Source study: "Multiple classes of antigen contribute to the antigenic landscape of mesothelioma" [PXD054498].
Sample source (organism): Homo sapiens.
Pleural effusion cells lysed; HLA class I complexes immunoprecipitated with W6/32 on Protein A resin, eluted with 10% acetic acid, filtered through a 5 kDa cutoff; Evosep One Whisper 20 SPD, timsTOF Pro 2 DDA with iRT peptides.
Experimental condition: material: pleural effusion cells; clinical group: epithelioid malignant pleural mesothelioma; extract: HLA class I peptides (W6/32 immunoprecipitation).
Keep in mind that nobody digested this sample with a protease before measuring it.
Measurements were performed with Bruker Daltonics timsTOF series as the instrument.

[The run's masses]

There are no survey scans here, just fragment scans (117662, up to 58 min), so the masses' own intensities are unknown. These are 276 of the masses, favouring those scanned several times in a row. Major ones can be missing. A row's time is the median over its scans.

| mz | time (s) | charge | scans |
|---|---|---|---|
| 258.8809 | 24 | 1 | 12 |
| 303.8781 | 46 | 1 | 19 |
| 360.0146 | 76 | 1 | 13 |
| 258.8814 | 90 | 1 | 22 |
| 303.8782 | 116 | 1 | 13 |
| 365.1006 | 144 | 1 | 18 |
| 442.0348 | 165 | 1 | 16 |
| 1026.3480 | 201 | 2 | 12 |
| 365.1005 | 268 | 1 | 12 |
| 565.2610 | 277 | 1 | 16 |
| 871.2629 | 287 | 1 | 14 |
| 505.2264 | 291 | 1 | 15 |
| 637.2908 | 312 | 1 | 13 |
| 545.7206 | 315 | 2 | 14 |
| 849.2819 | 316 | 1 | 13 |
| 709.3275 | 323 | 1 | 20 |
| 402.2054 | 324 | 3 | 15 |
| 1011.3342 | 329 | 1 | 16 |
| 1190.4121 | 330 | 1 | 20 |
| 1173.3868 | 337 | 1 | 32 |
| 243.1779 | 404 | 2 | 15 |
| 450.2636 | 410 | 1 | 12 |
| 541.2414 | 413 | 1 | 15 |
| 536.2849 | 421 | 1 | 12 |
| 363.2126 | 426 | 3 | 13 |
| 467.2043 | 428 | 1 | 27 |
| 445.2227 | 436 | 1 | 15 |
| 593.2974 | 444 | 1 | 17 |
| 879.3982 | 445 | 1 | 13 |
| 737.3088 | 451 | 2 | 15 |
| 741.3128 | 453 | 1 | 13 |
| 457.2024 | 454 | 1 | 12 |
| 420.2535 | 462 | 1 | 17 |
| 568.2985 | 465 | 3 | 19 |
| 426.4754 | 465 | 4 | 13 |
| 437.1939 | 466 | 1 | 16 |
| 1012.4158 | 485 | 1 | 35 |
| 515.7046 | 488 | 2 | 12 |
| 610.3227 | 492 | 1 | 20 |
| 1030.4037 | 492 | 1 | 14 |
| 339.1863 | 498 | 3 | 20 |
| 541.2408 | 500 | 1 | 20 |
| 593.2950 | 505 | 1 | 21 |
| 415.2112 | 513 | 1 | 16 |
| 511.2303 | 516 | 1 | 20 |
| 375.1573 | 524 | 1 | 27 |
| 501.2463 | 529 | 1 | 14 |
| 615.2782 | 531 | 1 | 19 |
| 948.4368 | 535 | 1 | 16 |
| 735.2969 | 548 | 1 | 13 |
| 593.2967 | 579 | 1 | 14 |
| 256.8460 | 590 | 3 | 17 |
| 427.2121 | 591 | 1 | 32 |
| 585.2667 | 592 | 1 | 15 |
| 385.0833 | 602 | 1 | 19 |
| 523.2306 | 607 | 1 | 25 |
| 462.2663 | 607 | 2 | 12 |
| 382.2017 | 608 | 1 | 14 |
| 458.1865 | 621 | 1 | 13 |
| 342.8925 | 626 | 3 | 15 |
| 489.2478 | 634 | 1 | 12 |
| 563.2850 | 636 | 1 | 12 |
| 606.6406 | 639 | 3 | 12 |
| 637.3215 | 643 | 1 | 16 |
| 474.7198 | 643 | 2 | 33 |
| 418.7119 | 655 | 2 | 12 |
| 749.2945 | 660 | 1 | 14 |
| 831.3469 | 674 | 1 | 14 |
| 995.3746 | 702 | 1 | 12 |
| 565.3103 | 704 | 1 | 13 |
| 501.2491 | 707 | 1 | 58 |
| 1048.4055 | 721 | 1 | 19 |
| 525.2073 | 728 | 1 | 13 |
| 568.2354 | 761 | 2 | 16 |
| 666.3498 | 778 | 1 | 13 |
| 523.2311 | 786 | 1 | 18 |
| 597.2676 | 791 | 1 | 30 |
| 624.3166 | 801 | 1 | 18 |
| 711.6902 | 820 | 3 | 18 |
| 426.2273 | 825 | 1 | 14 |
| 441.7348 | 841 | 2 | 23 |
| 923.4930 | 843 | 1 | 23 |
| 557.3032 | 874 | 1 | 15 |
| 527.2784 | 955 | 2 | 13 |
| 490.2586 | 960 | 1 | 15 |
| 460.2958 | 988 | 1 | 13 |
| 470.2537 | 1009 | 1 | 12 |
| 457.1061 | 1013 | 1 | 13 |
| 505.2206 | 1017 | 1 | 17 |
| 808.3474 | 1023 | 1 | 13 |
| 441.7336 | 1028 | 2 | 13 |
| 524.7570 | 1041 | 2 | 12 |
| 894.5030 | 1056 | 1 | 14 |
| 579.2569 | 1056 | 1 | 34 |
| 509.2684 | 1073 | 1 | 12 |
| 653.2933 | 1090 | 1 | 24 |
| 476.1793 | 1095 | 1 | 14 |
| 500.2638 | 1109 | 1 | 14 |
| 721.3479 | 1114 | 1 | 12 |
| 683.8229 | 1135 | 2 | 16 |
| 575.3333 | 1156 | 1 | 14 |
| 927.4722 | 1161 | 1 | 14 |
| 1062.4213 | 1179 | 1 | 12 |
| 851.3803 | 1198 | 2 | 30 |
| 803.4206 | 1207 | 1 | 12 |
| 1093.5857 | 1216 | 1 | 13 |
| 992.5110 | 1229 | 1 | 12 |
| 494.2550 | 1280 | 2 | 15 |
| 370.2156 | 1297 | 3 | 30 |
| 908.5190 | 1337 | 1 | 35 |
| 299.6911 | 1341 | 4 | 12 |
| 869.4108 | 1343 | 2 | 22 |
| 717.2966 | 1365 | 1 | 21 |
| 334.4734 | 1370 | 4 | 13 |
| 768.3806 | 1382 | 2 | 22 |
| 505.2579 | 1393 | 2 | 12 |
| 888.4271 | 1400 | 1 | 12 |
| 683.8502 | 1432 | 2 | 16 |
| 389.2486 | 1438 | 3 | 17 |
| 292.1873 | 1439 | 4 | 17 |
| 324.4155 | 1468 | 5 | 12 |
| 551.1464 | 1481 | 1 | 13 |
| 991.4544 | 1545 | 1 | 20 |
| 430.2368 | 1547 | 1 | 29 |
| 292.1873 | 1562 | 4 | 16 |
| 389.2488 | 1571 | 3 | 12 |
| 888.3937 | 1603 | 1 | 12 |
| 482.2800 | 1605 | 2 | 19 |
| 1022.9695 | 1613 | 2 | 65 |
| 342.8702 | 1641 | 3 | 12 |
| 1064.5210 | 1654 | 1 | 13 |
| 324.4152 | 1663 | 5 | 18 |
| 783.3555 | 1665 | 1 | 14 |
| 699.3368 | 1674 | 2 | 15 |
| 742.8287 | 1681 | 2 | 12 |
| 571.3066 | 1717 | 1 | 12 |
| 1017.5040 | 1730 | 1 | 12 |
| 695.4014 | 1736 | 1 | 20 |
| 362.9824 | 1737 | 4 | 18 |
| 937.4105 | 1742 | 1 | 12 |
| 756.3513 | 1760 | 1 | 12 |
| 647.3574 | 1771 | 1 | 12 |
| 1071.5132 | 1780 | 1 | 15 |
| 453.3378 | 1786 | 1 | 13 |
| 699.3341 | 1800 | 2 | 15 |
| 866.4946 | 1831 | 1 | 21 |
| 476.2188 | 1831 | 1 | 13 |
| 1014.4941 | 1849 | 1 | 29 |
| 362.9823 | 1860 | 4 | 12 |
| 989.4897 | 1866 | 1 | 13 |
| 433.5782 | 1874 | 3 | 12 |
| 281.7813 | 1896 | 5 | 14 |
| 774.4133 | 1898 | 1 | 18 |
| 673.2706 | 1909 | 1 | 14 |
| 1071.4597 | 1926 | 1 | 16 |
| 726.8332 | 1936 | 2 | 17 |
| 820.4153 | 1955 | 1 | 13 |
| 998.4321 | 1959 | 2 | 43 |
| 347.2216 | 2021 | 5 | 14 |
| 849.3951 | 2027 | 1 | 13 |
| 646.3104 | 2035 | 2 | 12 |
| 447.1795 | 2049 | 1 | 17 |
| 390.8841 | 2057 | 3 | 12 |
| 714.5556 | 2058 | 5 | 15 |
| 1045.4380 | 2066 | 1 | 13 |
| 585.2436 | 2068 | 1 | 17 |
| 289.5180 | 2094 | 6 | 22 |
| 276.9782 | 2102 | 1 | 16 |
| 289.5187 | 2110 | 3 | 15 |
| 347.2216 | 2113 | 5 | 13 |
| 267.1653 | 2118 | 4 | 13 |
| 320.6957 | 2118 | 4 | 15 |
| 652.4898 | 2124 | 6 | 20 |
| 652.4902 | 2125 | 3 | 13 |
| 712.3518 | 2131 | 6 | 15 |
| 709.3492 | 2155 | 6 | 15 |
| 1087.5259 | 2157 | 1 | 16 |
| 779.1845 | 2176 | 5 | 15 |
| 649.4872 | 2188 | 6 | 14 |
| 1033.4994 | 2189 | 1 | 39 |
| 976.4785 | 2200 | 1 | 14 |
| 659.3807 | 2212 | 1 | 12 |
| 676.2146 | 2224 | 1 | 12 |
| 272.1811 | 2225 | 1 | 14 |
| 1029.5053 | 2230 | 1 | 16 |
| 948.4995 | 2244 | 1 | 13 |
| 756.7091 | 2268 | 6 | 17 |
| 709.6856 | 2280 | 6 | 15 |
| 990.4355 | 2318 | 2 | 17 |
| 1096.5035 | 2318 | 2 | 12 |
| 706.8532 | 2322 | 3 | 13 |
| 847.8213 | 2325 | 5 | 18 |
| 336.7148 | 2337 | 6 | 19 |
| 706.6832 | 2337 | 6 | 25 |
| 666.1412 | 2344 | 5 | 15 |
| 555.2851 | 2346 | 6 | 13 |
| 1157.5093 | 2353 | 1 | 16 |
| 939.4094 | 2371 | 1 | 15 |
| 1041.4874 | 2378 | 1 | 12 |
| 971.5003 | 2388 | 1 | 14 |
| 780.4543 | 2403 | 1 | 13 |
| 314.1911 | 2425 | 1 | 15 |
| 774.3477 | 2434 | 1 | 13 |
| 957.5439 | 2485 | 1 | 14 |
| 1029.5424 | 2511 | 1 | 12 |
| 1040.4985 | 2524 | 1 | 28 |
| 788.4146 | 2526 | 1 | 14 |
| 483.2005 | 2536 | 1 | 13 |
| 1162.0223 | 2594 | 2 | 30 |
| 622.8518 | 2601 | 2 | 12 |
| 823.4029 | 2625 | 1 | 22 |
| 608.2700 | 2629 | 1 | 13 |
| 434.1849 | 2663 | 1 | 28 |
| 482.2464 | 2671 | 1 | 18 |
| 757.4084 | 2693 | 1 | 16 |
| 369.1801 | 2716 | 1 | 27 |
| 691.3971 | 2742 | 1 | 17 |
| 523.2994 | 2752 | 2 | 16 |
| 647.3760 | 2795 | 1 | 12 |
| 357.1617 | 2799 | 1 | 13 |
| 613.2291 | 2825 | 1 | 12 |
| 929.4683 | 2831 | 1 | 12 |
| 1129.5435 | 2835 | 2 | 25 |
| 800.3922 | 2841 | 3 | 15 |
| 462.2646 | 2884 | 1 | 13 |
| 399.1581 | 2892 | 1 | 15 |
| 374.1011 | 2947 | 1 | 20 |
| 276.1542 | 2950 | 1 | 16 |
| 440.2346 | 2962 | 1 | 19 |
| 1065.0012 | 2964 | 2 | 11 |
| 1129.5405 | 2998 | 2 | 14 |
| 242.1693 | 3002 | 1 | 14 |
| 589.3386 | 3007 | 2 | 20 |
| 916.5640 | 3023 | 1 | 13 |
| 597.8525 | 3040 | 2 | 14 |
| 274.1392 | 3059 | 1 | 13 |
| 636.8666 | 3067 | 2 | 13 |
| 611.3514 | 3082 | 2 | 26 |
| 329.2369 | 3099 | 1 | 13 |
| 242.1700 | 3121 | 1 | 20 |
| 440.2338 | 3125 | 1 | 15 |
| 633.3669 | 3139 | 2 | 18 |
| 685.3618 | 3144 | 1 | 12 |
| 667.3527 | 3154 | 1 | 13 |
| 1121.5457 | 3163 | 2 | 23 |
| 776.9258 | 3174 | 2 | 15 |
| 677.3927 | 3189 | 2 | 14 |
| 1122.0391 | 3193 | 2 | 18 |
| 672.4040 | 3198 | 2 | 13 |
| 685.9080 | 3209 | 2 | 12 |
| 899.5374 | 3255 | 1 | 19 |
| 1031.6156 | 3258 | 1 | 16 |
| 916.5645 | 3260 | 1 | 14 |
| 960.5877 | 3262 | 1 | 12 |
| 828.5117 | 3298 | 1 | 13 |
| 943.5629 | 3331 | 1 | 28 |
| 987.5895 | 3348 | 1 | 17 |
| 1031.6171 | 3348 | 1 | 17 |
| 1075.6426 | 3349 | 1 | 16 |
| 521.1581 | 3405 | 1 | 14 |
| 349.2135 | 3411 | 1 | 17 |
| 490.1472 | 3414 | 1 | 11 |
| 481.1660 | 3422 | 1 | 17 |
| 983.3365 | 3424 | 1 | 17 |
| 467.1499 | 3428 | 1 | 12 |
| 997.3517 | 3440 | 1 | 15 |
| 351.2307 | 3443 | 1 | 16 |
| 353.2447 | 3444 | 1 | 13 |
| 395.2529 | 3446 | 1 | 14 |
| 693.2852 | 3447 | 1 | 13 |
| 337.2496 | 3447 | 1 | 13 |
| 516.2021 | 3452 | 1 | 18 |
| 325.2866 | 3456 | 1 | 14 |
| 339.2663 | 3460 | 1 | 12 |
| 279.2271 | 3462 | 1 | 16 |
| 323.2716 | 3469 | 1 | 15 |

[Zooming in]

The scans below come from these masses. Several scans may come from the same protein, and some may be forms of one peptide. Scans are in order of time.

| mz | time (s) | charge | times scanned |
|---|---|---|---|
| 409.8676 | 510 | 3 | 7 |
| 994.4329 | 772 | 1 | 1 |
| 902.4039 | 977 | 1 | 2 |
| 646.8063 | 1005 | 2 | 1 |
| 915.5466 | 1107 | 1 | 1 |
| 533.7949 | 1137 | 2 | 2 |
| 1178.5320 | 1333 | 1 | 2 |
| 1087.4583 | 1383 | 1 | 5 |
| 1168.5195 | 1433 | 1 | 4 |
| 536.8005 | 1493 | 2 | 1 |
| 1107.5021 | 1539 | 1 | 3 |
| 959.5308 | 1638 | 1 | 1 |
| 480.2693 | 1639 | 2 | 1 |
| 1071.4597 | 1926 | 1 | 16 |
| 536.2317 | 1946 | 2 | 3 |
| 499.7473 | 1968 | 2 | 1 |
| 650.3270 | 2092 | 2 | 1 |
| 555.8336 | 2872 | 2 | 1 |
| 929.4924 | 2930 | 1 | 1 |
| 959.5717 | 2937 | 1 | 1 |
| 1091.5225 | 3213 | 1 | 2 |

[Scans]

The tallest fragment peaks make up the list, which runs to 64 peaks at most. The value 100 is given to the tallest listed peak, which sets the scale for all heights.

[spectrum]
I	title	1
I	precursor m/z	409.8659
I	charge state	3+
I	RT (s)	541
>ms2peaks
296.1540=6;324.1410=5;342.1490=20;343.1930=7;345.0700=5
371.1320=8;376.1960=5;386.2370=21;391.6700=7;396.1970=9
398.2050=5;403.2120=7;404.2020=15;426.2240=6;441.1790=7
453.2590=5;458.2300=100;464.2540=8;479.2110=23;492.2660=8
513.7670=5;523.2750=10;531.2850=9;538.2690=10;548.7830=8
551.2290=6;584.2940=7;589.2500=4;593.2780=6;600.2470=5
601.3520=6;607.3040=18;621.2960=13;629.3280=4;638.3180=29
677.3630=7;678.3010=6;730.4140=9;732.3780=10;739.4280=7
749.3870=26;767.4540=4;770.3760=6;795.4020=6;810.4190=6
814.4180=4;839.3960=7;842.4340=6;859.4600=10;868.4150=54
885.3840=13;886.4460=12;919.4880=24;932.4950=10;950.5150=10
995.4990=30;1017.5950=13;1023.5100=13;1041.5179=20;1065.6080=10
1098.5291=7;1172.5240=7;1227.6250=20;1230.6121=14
Peptide: RVSDYKHHW (almost certain, 99%)
Labelled peaks: 458.2300 b4, 868.4150 b7-18, 995.4990 a8, 749.3870 b6, 479.2110 y3, 342.1490 y2, 607.3040 y4, 404.2020 precursor-17^3+, 885.3840 y6, 621.2960 b5, 1023.5100 b8, 886.4460 b7, 732.3780 b6-17, 403.2120 int. KHH, 770.3760 y5, 324.1410 y2-18

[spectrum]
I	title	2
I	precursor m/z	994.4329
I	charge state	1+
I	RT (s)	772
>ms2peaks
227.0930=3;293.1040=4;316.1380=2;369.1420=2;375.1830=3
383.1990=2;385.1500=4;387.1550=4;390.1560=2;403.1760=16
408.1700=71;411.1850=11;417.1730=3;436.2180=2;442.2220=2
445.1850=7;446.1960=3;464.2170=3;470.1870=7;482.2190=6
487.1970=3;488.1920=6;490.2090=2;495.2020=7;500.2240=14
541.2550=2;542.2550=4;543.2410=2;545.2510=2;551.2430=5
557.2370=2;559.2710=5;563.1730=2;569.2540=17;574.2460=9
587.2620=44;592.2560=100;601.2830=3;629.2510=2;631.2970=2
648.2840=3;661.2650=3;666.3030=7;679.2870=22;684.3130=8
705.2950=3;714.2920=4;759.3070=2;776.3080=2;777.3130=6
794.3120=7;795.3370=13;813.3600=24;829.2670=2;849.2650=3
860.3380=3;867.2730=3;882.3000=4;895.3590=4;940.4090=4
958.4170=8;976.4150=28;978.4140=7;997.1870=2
Peptide: VTDSPSPEY (almost certain, 99%)
Labelled peaks: 592.2560 y5, 408.1700 y3, 587.2620 b6, 976.4150 precursor-18, 813.3600 b8, 679.2870 y6, 569.2540 b6-18, 403.1760 b4, 500.2240 b5, 795.3370 b8-18, 411.1850 int. PSPE, 574.2460 y5-18, 684.3130 b7, 495.2020 y4, 666.3030 b7-18, 794.3120 y7, 482.2190 b5-18, 559.2710 a6, 895.3590 y8, 375.1830 a4, 776.3080 y7-18, 390.1560 y3-18

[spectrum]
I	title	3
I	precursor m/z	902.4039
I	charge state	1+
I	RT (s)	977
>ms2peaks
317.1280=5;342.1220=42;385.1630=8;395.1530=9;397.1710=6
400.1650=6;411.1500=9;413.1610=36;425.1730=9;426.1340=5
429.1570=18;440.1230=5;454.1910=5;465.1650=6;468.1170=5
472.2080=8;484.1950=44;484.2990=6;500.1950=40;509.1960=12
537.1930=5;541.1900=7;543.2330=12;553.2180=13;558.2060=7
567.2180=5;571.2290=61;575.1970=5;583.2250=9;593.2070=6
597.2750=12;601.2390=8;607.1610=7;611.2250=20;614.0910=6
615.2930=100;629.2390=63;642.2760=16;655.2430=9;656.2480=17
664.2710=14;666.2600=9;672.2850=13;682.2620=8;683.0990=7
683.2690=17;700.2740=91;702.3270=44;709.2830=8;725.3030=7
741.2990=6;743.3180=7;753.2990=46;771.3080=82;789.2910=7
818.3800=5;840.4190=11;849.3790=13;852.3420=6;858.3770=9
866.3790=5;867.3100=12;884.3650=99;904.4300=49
Peptide: AESPDEAAL (almost certain, 99%)
Labelled peaks: 615.2930 y6, 700.2740 b7, 771.3080 b8, 629.2390 b6, 753.2990 b8-18, 702.3270 y7, 484.1950 int. PDEAA, 342.1220 int. PDE, 500.1950 b5, 413.1610 int. PDEA, 611.2250 b6-18, 429.1570 int. ESPD, 672.2850 a7, 597.2750 y6-18, 385.1630 b4, 601.2390 a6, 682.2620 b7-18, 743.3180 a8

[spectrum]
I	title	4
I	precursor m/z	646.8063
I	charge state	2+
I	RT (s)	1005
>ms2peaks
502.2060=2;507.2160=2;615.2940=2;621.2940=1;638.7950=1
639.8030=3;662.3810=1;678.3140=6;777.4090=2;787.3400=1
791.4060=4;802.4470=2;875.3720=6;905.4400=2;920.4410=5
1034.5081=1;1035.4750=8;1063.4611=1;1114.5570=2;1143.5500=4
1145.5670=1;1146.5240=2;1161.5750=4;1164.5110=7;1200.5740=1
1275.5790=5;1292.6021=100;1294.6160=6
Peptide: KEDELGDRSIM (almost certain, 99%)
Labelled peaks: 1292.6021 precursor, 1035.4750 y9, 1164.5110 y10, 678.3140 y6, 920.4410 y8, 1143.5500 b10, 791.4060 y7, 507.2160 b9-17^2+, 615.2940 b5, 502.2060 b4, 787.3400 b7, 621.2940 y5

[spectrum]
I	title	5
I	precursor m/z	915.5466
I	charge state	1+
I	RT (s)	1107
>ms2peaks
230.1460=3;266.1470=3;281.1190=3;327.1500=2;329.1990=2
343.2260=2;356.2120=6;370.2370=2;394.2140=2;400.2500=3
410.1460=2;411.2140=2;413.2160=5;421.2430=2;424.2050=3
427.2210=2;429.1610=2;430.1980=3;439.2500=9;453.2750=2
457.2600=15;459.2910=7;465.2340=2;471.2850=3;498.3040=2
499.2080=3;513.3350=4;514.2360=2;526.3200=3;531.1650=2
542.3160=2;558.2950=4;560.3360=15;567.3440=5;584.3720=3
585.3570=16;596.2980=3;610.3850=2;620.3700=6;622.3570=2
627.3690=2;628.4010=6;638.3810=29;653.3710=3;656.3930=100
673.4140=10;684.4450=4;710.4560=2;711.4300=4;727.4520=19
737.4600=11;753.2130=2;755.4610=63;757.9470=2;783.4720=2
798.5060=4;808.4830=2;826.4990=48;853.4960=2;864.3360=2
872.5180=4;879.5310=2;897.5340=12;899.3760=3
Peptide: ELITKAVAA (almost certain, 99%)
Labelled peaks: 656.3930 b6, 755.4610 b7, 826.4990 b8, 638.3810 b6-18, 585.3570 b5, 457.2600 b4, 560.3360 y6, 897.5340 precursor-18, 737.4600 b7-18, 673.4140 y7, 439.2500 b4-18, 459.2910 y5, 628.4010 a6, 356.2120 b3, 567.3440 b5-18, 798.5060 a8, 230.1460 int. TK, 400.2500 int. TKAV, 343.2260 int. ITK, 370.2370 int. KAVA, 808.4830 b8-18

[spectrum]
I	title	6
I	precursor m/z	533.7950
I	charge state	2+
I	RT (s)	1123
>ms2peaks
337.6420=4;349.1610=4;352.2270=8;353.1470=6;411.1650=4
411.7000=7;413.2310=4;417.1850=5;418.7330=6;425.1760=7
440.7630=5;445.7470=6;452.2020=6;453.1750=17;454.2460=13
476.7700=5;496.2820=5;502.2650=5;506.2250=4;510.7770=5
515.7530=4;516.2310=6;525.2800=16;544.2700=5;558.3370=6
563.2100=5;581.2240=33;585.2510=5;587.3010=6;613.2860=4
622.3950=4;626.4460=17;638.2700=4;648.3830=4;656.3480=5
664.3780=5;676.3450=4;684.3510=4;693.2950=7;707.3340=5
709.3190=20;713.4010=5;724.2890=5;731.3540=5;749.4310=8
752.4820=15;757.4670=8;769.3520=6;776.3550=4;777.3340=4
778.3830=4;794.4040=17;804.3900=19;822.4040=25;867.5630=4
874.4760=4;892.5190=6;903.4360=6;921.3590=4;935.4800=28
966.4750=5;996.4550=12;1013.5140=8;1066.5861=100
Peptide: GEEHQKILL (almost certain, 99%)
Labelled peaks: 1066.5861 precursor, 581.2240 b5, 935.4800 b8, 822.4040 b7, 709.3190 b6, 804.3900 b7-18, 794.4040 a7, 453.1750 b4, 525.2800 precursor-17^2+, 411.7000 b7^2+, 425.1760 a4, 496.2820 y8-18^2+, 563.2100 b5-18, 440.7630 y7^2+

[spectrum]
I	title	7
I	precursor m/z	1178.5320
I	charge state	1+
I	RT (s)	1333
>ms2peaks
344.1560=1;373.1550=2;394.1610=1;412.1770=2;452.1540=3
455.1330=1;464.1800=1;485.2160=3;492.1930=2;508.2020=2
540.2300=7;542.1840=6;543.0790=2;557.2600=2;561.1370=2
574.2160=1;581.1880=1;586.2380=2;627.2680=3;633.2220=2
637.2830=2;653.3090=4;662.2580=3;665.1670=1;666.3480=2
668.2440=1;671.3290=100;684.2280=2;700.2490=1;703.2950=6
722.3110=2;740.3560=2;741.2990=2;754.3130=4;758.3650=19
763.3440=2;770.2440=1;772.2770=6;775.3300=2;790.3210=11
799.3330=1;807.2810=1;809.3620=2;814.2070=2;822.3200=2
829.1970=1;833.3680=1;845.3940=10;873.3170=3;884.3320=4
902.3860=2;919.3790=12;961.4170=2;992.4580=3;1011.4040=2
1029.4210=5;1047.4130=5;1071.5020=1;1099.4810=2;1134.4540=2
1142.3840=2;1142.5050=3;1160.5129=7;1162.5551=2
Peptide: GEFSSPGQEQL (almost certain, 99%)
Labelled peaks: 671.3290 y6, 758.3650 y7, 919.3790 b9, 790.3210 b8, 845.3940 y8, 1160.5129 precursor-18, 540.2300 int. PGQEQ, 1047.4130 b10, 1029.4210 b10-18, 653.3090 y6-18, 662.2580 b7, 992.4580 y9, 412.1770 int. PGQE, 740.3560 y7-18, 557.2600 y5-17, 508.2020 b5

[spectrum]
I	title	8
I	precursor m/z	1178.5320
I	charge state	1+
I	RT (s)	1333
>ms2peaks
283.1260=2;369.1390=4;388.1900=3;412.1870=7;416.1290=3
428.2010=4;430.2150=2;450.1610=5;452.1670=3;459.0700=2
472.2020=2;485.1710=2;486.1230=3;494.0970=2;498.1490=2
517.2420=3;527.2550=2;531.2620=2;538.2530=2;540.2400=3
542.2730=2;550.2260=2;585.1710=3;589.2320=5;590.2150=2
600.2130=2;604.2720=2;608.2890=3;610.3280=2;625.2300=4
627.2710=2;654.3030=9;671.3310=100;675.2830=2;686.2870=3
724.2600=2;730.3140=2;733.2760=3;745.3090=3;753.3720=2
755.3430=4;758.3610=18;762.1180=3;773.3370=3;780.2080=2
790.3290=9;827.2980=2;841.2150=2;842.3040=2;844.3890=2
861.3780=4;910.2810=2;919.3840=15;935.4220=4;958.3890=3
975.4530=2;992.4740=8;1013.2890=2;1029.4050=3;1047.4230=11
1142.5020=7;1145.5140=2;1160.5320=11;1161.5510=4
Same precursor as scan 7 and at about the same time. Shared peaks include that scan's b8, b9, b10, y6, y7 and y9.
Peptide: GEFSSPGQEQL (almost certain, 98%)
Labelled peaks: 671.3310 y6, 758.3610 y7, 919.3840 b9, 1160.5320 precursor-18, 1047.4230 b10, 654.3030 y6-17, 790.3290 b8, 992.4740 y9, 1161.5510 precursor-18 isotope, 517.2420 y4, 540.2400 int. PGQEQ, 1029.4050 b10-18, 975.4530 y9-17

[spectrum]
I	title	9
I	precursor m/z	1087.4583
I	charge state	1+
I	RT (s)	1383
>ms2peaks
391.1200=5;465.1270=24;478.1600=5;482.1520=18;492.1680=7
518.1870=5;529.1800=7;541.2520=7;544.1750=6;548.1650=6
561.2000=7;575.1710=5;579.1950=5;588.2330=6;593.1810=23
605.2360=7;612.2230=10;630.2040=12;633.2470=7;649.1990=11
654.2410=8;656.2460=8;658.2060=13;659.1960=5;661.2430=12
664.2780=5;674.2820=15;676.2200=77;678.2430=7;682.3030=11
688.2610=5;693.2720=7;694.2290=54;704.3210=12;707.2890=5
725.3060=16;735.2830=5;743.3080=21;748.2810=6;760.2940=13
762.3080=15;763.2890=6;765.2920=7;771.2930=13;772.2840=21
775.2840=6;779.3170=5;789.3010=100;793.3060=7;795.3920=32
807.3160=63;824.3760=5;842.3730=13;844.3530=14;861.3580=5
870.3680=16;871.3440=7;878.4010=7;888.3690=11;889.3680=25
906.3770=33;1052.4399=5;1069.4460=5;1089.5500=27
Peptide: DSDM(ox)QTLVY (almost certain, 99%)
Labelled peaks: 789.3010 b7-18, 676.2200 b6-18, 807.3160 b7, 694.2290 b6, 906.3770 b8, 889.3680 b8-17, 465.1270 b4, 593.1810 b5, 743.3080 b7-64, 842.3730 b8-64, 888.3690 b8-18, 492.1680 int. DM(ox)QT, 529.1800 b5-64, 391.1200 int. DM(ox)Q, 575.1710 b5-18, 779.3170 a7, 478.1600 int. SDM(ox)Q, 1069.4460 precursor-18

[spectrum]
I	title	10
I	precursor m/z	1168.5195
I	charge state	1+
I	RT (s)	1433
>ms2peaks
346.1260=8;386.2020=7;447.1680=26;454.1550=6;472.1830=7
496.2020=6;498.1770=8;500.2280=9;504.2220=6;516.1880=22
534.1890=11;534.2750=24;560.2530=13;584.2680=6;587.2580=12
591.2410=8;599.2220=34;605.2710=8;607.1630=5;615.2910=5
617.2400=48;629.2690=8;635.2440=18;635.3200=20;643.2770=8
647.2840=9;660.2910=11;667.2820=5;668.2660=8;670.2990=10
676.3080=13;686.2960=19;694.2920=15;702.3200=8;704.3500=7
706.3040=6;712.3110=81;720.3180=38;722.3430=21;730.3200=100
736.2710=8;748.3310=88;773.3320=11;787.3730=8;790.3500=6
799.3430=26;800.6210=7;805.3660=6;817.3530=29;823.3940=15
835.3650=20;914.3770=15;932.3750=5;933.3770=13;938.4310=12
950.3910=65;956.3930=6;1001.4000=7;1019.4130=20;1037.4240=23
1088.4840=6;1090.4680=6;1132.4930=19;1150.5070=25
Peptide: TEDTSTLSDSL (almost certain, 99%)
Labelled peaks: 730.3200 b7-18, 748.3310 b7, 950.3910 b9, 617.2400 b6-18, 817.3530 b8-18, 447.1680 b4, 1150.5070 precursor-18, 534.2750 y5, 1037.4240 b10, 516.1880 b5-18, 722.3430 y7, 835.3650 b8, 1019.4130 b10-18, 635.3200 y6, 635.2440 b6, 823.3940 y8, 938.4310 y9, 534.1890 b5, 346.1260 b3, 704.3500 y7-18, 932.3750 b9-18

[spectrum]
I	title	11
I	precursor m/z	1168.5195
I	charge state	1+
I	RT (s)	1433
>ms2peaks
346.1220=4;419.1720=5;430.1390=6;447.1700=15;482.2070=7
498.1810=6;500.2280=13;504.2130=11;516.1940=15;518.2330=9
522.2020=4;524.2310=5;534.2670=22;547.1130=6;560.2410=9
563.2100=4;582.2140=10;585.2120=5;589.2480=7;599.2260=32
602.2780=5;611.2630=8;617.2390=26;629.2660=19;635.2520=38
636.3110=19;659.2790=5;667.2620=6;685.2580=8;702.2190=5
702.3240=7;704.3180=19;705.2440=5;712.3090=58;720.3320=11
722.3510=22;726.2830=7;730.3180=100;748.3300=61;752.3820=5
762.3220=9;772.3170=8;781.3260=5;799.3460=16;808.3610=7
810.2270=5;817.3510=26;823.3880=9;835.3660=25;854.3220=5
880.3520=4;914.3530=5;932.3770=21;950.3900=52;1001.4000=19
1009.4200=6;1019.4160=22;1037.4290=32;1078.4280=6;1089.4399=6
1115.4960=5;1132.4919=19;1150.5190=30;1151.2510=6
Same precursor as scan 10 and at about the same time. Shared peaks include that scan's b6, b7, b8, b9, b10, y5, y7 and y8.
Peptide: TEDTSTLSDSL (almost certain, 99%)
Labelled peaks: 730.3180 b7-18, 748.3300 b7, 950.3900 b9, 635.2520 b6, 1037.4290 b10, 1150.5190 precursor-18, 617.2390 b6-18, 817.3510 b8-18, 835.3660 b8, 534.2670 y5, 722.3510 y7, 1019.4160 b10-18, 932.3770 b9-18, 516.1940 b5-18, 447.1700 b4, 720.3320 a7, 823.3880 y8, 1009.4200 a10, 419.1720 a4, 346.1220 b3

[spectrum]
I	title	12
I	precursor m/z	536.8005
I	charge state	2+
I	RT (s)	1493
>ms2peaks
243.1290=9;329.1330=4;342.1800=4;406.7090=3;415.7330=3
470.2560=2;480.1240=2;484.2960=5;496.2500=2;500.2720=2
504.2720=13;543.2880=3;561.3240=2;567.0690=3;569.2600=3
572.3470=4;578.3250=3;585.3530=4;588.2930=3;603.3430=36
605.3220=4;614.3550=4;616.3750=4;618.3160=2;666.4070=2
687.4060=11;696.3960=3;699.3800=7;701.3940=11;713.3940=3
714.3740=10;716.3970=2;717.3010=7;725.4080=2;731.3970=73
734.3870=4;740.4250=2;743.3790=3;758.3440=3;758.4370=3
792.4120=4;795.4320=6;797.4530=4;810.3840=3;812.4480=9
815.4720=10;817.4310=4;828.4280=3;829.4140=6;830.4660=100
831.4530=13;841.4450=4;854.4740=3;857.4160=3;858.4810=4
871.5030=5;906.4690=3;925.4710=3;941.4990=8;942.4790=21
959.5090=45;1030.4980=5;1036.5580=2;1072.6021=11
Peptide: LEVQVRESL (almost certain, 99%)
Labelled peaks: 830.4660 y7, 731.3970 y6, 959.5090 y8, 603.3430 y5, 942.4790 y8-17, 504.2720 y4, 1072.6021 precursor, 714.3740 y6-17, 812.4480 y7-18, 243.1290 b2, 941.4990 b8, 713.3940 y6-18, 415.7330 y7^2+, 854.4740 b7, 725.4080 b6, 470.2560 b4

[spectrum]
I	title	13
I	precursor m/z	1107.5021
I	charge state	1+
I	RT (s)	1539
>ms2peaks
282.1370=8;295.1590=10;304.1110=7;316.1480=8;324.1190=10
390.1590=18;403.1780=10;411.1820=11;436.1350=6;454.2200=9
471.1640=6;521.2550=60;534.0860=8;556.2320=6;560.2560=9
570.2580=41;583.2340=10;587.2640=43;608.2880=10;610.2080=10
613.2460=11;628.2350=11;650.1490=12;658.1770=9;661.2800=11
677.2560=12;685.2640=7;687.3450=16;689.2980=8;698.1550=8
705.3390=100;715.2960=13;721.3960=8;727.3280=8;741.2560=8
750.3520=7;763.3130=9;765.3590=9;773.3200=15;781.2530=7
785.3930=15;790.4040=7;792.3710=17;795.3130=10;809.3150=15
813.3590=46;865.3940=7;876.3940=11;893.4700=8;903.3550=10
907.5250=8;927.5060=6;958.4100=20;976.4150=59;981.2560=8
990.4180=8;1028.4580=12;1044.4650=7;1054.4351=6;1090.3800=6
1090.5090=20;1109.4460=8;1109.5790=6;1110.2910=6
Relative to scan 2, the neutral mass is about 113.07 Da heavier. Shared peaks include scan 2's b4, b6 and b8. Shifted by that mass: that scan's y5 to 705.3390 (y6 here), y6 to 792.3710 (y7 here).
Peptide: VTDSPSPEYL (almost certain, 99%)
Labelled peaks: 705.3390 y6, 521.2550 y4, 976.4150 b9, 813.3590 b8, 587.2640 b6, 958.4100 b9-18, 390.1590 int. PEY, 792.3710 y7, 411.1820 int. PSPE, 295.1590 y2, 608.2880 y5, 403.1780 b4, 316.1480 b3, 304.1110 int. TDS

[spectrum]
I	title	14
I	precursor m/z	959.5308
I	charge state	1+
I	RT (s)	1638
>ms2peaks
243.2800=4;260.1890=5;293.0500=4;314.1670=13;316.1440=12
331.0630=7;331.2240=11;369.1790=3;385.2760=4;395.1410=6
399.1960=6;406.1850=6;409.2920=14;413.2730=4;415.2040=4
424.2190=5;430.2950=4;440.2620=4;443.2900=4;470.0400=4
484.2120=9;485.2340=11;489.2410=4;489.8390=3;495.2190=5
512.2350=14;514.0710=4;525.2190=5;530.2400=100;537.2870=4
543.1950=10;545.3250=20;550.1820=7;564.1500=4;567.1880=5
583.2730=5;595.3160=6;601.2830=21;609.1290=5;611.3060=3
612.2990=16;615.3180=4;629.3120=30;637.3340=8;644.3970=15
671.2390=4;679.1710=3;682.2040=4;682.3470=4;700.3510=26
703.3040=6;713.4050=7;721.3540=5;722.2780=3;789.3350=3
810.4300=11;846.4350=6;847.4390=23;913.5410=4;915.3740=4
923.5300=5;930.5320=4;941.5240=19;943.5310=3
Peptide: SEVVDVAKL (almost certain, 99%)
Labelled peaks: 530.2400 b5, 629.3120 b6, 700.3510 b7, 545.3250 y5, 941.5240 precursor-18, 644.3970 y6, 512.2350 b5-18, 314.1670 int. VVD, 316.1440 b3, 331.2240 y3, 810.4300 b8-18, 260.1890 y2, 682.3470 b7-18, 413.2730 y4-17, 430.2950 y4, 415.2040 b4, 611.3060 b6-18

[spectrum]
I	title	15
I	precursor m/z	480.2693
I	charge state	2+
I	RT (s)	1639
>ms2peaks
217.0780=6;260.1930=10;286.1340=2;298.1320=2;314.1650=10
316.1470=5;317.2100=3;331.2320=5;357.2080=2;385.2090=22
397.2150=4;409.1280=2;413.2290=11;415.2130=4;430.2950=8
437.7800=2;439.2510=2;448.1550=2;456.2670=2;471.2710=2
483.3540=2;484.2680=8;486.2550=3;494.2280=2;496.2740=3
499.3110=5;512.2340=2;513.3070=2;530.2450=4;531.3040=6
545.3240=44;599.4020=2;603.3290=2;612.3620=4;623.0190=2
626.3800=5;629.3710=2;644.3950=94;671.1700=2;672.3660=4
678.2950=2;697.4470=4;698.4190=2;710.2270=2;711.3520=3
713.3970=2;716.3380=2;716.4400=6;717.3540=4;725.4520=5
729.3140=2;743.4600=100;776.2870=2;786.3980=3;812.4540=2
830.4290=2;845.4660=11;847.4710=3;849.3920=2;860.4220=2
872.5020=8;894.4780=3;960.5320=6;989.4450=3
Same neutral mass as scan 14, in a different charge state and at about the same time. The peaks in common include scan 14's b3, b4, b5, y2, y3, y4, y5 and y6.
Peptide: SEVVDVAKL (almost certain, 99%)
Labelled peaks: 743.4600 y7, 644.3950 y6, 545.3240 y5, 385.2090 int. VDVA, 413.2290 int. VVDV, 314.1650 int. VVD, 260.1930 y2, 430.2950 y4, 872.5020 y8, 217.0780 b2, 316.1470 b3, 725.4520 y7-18, 331.2320 y3, 626.3800 y6-18, 530.2450 b5, 415.2130 b4, 397.2150 b4-18, 286.1340 int. DVA, 298.1320 b3-18, 512.2340 b5-18, 471.2710 precursor-18^2+

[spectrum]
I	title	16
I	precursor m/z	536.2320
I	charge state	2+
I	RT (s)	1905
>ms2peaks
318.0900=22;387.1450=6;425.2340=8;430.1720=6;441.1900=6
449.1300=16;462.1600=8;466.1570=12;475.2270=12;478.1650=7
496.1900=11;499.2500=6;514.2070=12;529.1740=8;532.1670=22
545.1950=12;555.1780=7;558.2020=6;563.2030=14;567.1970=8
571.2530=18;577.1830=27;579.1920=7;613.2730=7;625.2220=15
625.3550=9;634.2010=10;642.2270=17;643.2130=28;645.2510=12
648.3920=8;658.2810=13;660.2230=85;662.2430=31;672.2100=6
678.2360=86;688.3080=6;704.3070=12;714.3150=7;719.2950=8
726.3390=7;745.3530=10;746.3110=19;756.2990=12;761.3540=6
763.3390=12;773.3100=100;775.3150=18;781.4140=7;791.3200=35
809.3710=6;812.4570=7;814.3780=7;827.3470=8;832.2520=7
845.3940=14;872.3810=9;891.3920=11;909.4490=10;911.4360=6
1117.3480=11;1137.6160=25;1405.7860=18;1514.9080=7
Compared with scan 9, this peptide measures about 16.00 Da lighter. Shifted by that mass: scan 9's b4 to 449.1300, b5 to 577.1830, b6 to 678.2360, b7 to 791.3200.
Peptide: DSDMQTLVY (almost certain, 99%)
Labelled peaks: 773.3100 b7-18, 678.2360 b6, 660.2230 b6-18, 791.3200 b7, 577.1830 b5, 318.0900 b3, 449.1300 b4, 872.3810 b8-18, 462.1600 int. SDMQ

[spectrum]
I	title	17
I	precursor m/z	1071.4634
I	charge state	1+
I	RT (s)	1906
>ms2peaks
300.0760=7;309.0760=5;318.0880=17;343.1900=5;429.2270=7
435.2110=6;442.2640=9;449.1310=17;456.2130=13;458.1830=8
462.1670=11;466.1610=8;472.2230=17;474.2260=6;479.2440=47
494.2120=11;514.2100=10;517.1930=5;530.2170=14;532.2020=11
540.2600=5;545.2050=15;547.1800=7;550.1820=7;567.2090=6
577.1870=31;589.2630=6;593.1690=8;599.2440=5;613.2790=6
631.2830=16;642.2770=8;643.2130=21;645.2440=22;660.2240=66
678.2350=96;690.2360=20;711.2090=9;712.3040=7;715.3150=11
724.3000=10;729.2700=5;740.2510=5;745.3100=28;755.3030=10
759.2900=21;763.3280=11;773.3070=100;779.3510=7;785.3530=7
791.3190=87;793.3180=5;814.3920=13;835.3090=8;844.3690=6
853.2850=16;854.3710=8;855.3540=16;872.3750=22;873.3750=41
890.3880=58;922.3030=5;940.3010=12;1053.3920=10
Same neutral mass as scan 16, at another charge and at about the same time. Recurring here: scan 16's b3, b4, b5, b6 and b7.
Peptide: DSDMQTLVY (almost certain, 99%)
Labelled peaks: 773.3070 b7-18, 678.2350 b6, 791.3190 b7, 660.2240 b6-18, 890.3880 b8, 577.1870 b5, 872.3750 b8-18, 318.0880 b3, 449.1310 b4, 462.1670 int. SDMQ, 763.3280 a7, 442.2640 int. QTLV, 343.1900 int. QTL

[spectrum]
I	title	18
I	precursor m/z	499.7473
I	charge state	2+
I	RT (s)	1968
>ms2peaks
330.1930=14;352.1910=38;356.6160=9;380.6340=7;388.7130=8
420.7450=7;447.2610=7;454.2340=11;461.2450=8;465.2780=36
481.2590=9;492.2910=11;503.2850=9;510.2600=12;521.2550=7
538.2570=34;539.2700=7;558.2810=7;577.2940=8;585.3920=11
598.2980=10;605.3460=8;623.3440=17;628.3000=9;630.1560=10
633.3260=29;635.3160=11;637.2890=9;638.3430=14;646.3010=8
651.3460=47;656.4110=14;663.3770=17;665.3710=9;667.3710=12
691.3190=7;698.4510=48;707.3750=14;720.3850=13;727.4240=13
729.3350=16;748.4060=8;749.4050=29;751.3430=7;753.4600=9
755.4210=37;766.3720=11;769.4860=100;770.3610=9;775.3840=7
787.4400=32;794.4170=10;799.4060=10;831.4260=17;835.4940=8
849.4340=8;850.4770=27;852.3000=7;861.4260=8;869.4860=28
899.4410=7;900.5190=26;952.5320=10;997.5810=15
Peptide: GETIHIPTM (almost certain, 99%)
Labelled peaks: 651.3460 b6, 538.2570 b5, 633.3260 b6-18, 623.3440 a6, 831.4260 b8-18, 510.2600 a5, 794.4170 y7-18, 598.2980 y5, 849.4340 b8, 461.2450 y4, 748.4060 b7

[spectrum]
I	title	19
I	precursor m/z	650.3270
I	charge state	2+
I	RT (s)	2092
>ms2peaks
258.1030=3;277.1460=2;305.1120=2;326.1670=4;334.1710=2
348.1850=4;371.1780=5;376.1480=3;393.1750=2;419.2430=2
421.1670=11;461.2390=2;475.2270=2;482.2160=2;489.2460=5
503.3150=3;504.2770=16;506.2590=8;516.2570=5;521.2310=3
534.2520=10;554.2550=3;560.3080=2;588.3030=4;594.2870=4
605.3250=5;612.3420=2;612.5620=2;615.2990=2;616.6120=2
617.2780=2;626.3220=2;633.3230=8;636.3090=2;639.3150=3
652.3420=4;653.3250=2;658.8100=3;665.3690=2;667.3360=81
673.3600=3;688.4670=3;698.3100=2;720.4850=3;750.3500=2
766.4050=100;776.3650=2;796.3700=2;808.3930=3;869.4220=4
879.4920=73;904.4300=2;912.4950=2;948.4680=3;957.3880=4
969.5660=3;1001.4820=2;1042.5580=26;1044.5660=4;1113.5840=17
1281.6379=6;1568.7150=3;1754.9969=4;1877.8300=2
Peptide: GEAYLVYTDRL (almost certain, 99%)
Labelled peaks: 766.4050 y6, 667.3360 y5, 879.4920 y7, 1042.5580 y8, 1113.5840 y9, 504.2770 y4, 421.1670 b4, 534.2520 b5, 506.2590 a5, 633.3230 b6, 605.3250 a6, 516.2570 b5-18, 348.1850 int. AYL, 258.1030 b3, 393.1750 a4, 615.2990 b6-18, 334.1710 y5^2+, 796.3700 b7

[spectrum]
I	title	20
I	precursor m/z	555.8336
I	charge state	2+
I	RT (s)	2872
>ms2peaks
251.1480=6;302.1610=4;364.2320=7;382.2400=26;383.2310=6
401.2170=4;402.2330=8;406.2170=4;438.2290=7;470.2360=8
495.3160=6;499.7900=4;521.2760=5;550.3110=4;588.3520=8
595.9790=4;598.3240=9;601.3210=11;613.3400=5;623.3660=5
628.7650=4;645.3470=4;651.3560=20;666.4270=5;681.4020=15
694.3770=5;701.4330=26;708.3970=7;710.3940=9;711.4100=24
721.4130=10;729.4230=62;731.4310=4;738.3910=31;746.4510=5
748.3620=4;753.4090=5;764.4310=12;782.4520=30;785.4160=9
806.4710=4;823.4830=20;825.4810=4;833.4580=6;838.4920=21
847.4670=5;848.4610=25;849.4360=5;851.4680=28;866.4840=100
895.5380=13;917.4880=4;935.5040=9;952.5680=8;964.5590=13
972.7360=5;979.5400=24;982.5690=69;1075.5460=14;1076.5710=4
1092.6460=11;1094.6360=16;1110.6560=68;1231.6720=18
Peptide: KSLTWIHLL (almost certain, 99%)
Labelled peaks: 866.4840 b7, 982.5690 y8, 1110.6560 precursor, 729.4230 b6, 782.4520 y6, 382.2400 y3, 701.4330 a6, 848.4610 b7-18, 711.4100 b6-18, 979.5400 b8, 838.4920 a7, 681.4020 y5, 895.5380 y7, 964.5590 y8-18, 764.4310 y6-18, 598.3240 b5-18, 364.2320 y3-18, 495.3160 y4, 251.1480 int. IH, 849.4360 b7-17, 550.3110 int. WIHL, 401.2170 int. LTW

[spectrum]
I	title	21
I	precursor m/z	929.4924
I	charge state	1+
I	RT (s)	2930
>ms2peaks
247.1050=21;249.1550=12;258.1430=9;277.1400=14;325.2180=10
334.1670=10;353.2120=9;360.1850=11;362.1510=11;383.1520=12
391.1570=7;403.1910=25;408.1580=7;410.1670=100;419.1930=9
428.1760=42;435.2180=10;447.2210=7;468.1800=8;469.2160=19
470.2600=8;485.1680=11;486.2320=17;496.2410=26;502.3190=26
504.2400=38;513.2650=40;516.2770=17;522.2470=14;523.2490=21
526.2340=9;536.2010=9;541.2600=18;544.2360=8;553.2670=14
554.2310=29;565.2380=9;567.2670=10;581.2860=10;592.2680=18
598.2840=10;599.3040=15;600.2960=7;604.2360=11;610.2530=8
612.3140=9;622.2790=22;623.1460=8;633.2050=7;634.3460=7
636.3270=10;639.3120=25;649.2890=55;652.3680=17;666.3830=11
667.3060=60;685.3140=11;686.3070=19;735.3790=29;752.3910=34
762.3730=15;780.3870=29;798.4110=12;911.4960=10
Peptide: YTYIGSIL (almost certain, 99%)
Labelled peaks: 667.3060 b6-18, 428.1760 b3, 513.2650 a4, 780.3870 b7-18, 502.3190 y5, 523.2490 b4-18, 541.2600 b4, 685.3140 b6, 435.2180 int. TYIG, 598.2840 b5, 258.1430 int. IGS

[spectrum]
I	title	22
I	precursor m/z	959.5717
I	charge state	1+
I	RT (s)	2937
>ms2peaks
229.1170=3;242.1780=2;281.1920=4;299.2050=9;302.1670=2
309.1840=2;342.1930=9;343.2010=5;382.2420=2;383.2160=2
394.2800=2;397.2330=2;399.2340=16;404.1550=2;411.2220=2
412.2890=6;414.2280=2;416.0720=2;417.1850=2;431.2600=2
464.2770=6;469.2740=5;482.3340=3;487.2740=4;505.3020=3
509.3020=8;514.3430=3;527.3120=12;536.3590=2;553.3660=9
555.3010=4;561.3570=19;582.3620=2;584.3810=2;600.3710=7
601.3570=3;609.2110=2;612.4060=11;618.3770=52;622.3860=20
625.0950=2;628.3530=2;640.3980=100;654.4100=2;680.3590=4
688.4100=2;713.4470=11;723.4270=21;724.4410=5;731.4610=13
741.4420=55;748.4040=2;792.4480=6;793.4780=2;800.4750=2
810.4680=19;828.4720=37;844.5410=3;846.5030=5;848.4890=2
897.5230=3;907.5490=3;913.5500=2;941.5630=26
Peptide: DLIGKLTSL (almost certain, 99%)
Labelled peaks: 640.3980 b6, 741.4420 b7, 618.3770 y6, 828.4720 b8, 941.5630 precursor-18, 723.4270 b7-18, 622.3860 b6-18, 810.4680 b8-18, 561.3570 y5, 731.4610 y7, 527.3120 b5, 713.4470 y7-18, 612.4060 a6, 342.1930 b3, 299.2050 int. IGK, 509.3020 b5-18, 600.3710 y6-18, 412.2890 int. LIGK, 724.4410 b7-18 isotope, 229.1170 b2, 601.3570 y6-17, 844.5410 y8, 302.1670 y3-18, 800.4750 a8

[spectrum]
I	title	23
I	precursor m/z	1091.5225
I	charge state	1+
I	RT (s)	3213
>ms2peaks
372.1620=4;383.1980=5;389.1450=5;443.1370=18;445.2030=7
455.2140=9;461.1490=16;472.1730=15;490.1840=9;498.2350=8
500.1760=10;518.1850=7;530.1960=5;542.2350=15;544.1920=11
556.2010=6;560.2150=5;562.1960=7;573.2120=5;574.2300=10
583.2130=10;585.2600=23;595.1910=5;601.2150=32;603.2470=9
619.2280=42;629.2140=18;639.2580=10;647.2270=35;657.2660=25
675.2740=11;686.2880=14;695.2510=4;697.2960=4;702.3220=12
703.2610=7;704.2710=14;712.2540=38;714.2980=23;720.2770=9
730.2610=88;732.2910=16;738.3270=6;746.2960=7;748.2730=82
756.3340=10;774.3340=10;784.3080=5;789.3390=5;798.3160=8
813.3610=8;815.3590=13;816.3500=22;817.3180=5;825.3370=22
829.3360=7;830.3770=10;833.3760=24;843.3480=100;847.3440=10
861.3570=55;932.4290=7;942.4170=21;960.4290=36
Peptide: EESDWTIVL (almost certain, 99%)
Labelled peaks: 843.3480 b7-18, 730.2610 b6-18, 748.2730 b6, 861.3570 b7, 619.2280 a5, 960.4290 b8, 647.2270 b5, 942.4170 b8-18, 443.1370 b4-18, 629.2140 b5-18, 461.1490 b4, 720.2770 a6, 490.1840 int. SDWT, 932.4290 a8, 518.1850 int. ESDW, 389.1450 int. SDW

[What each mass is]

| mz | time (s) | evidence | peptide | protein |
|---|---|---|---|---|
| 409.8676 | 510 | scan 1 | RVSDYKHHW | PLPP2 (or a close relative) |
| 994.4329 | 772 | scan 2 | VTDSPSPEY | NPAS2 |
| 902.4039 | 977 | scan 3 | AESPDEAAL | ATP10D (or a close relative) |
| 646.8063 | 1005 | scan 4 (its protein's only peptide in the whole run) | KEDELGDRSIM | IL18 (rests on one peptide) |
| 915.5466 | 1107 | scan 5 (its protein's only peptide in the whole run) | ELITKAVAA | H1-4 (or a close relative) (rests on one peptide) |
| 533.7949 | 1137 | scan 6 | GEEHQKILL | LRRK2 |
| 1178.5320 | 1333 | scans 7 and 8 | GEFSSPGQEQL | GTF3C1 |
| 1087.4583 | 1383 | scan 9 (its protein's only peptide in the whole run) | DSDM(ox)QTLVY | VPS51 (rests on one peptide) |
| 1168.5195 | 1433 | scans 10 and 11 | TEDTSTLSDSL | TAP1 |
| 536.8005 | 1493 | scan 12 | LEVQVRESL | TAP1 |
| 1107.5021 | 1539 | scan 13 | VTDSPSPEYL | NPAS2 |
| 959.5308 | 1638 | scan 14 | SEVVDVAKL | MYO10 |
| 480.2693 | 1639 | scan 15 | SEVVDVAKL | MYO10 |
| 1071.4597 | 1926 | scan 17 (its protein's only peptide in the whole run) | DSDMQTLVY | VPS51 (rests on one peptide) |
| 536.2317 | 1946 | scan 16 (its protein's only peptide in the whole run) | DSDMQTLVY | VPS51 (rests on one peptide) |
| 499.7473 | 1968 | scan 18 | GETIHIPTM | BCAT1 |
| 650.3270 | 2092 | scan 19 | GEAYLVYTDRL | PLPP2 |
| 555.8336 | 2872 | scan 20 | KSLTWIHLL | ATP10D |
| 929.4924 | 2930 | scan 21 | YTYIGSIL | MYO10 (or a close relative) |
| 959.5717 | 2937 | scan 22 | DLIGKLTSL | CDK5RAP3 |
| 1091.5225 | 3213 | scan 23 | EESDWTIVL | BCAT1 |

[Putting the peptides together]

- Scans 1 and 19: 2 peptides of Phospholipid phosphatase 2 (PLPP2, O43688). These scans cover residues 72-82 and 214-222 of its 288 residues. 1 of the peptides could also come from a close relative.
- Scans 2 and 13: 2 peptides of Neuronal PAS domain-containing protein 2 (NPAS2, Q99743). These scans cover residues 151-160 of its 824 residues.
- Scans 3 and 20: 2 peptides of Phospholipid-transporting ATPase VD (ATP10D, Q9P241). These scans cover residues 725-733 and 1249-1257 of its 1426 residues. 1 of the peptides could also come from a close relative.
- Scans 10, 11 and 12: 2 peptides of Antigen peptide transporter 1 (TAP1, Q03518). These scans cover residues 289-299 and 352-360 of its 748 residues.
- Scans 14, 15 and 21: 2 peptides of Unconventional myosin-X (MYO10, Q9HD67). These scans cover residues 93-100 and 2024-2032 of its 2058 residues. 1 of the peptides could also come from a close relative.
- Scans 18 and 23: 2 peptides of Branched-chain-amino-acid aminotransferase, cytosolic (BCAT1, P54687). These scans cover residues 347-355 and 377-385 of its 386 residues.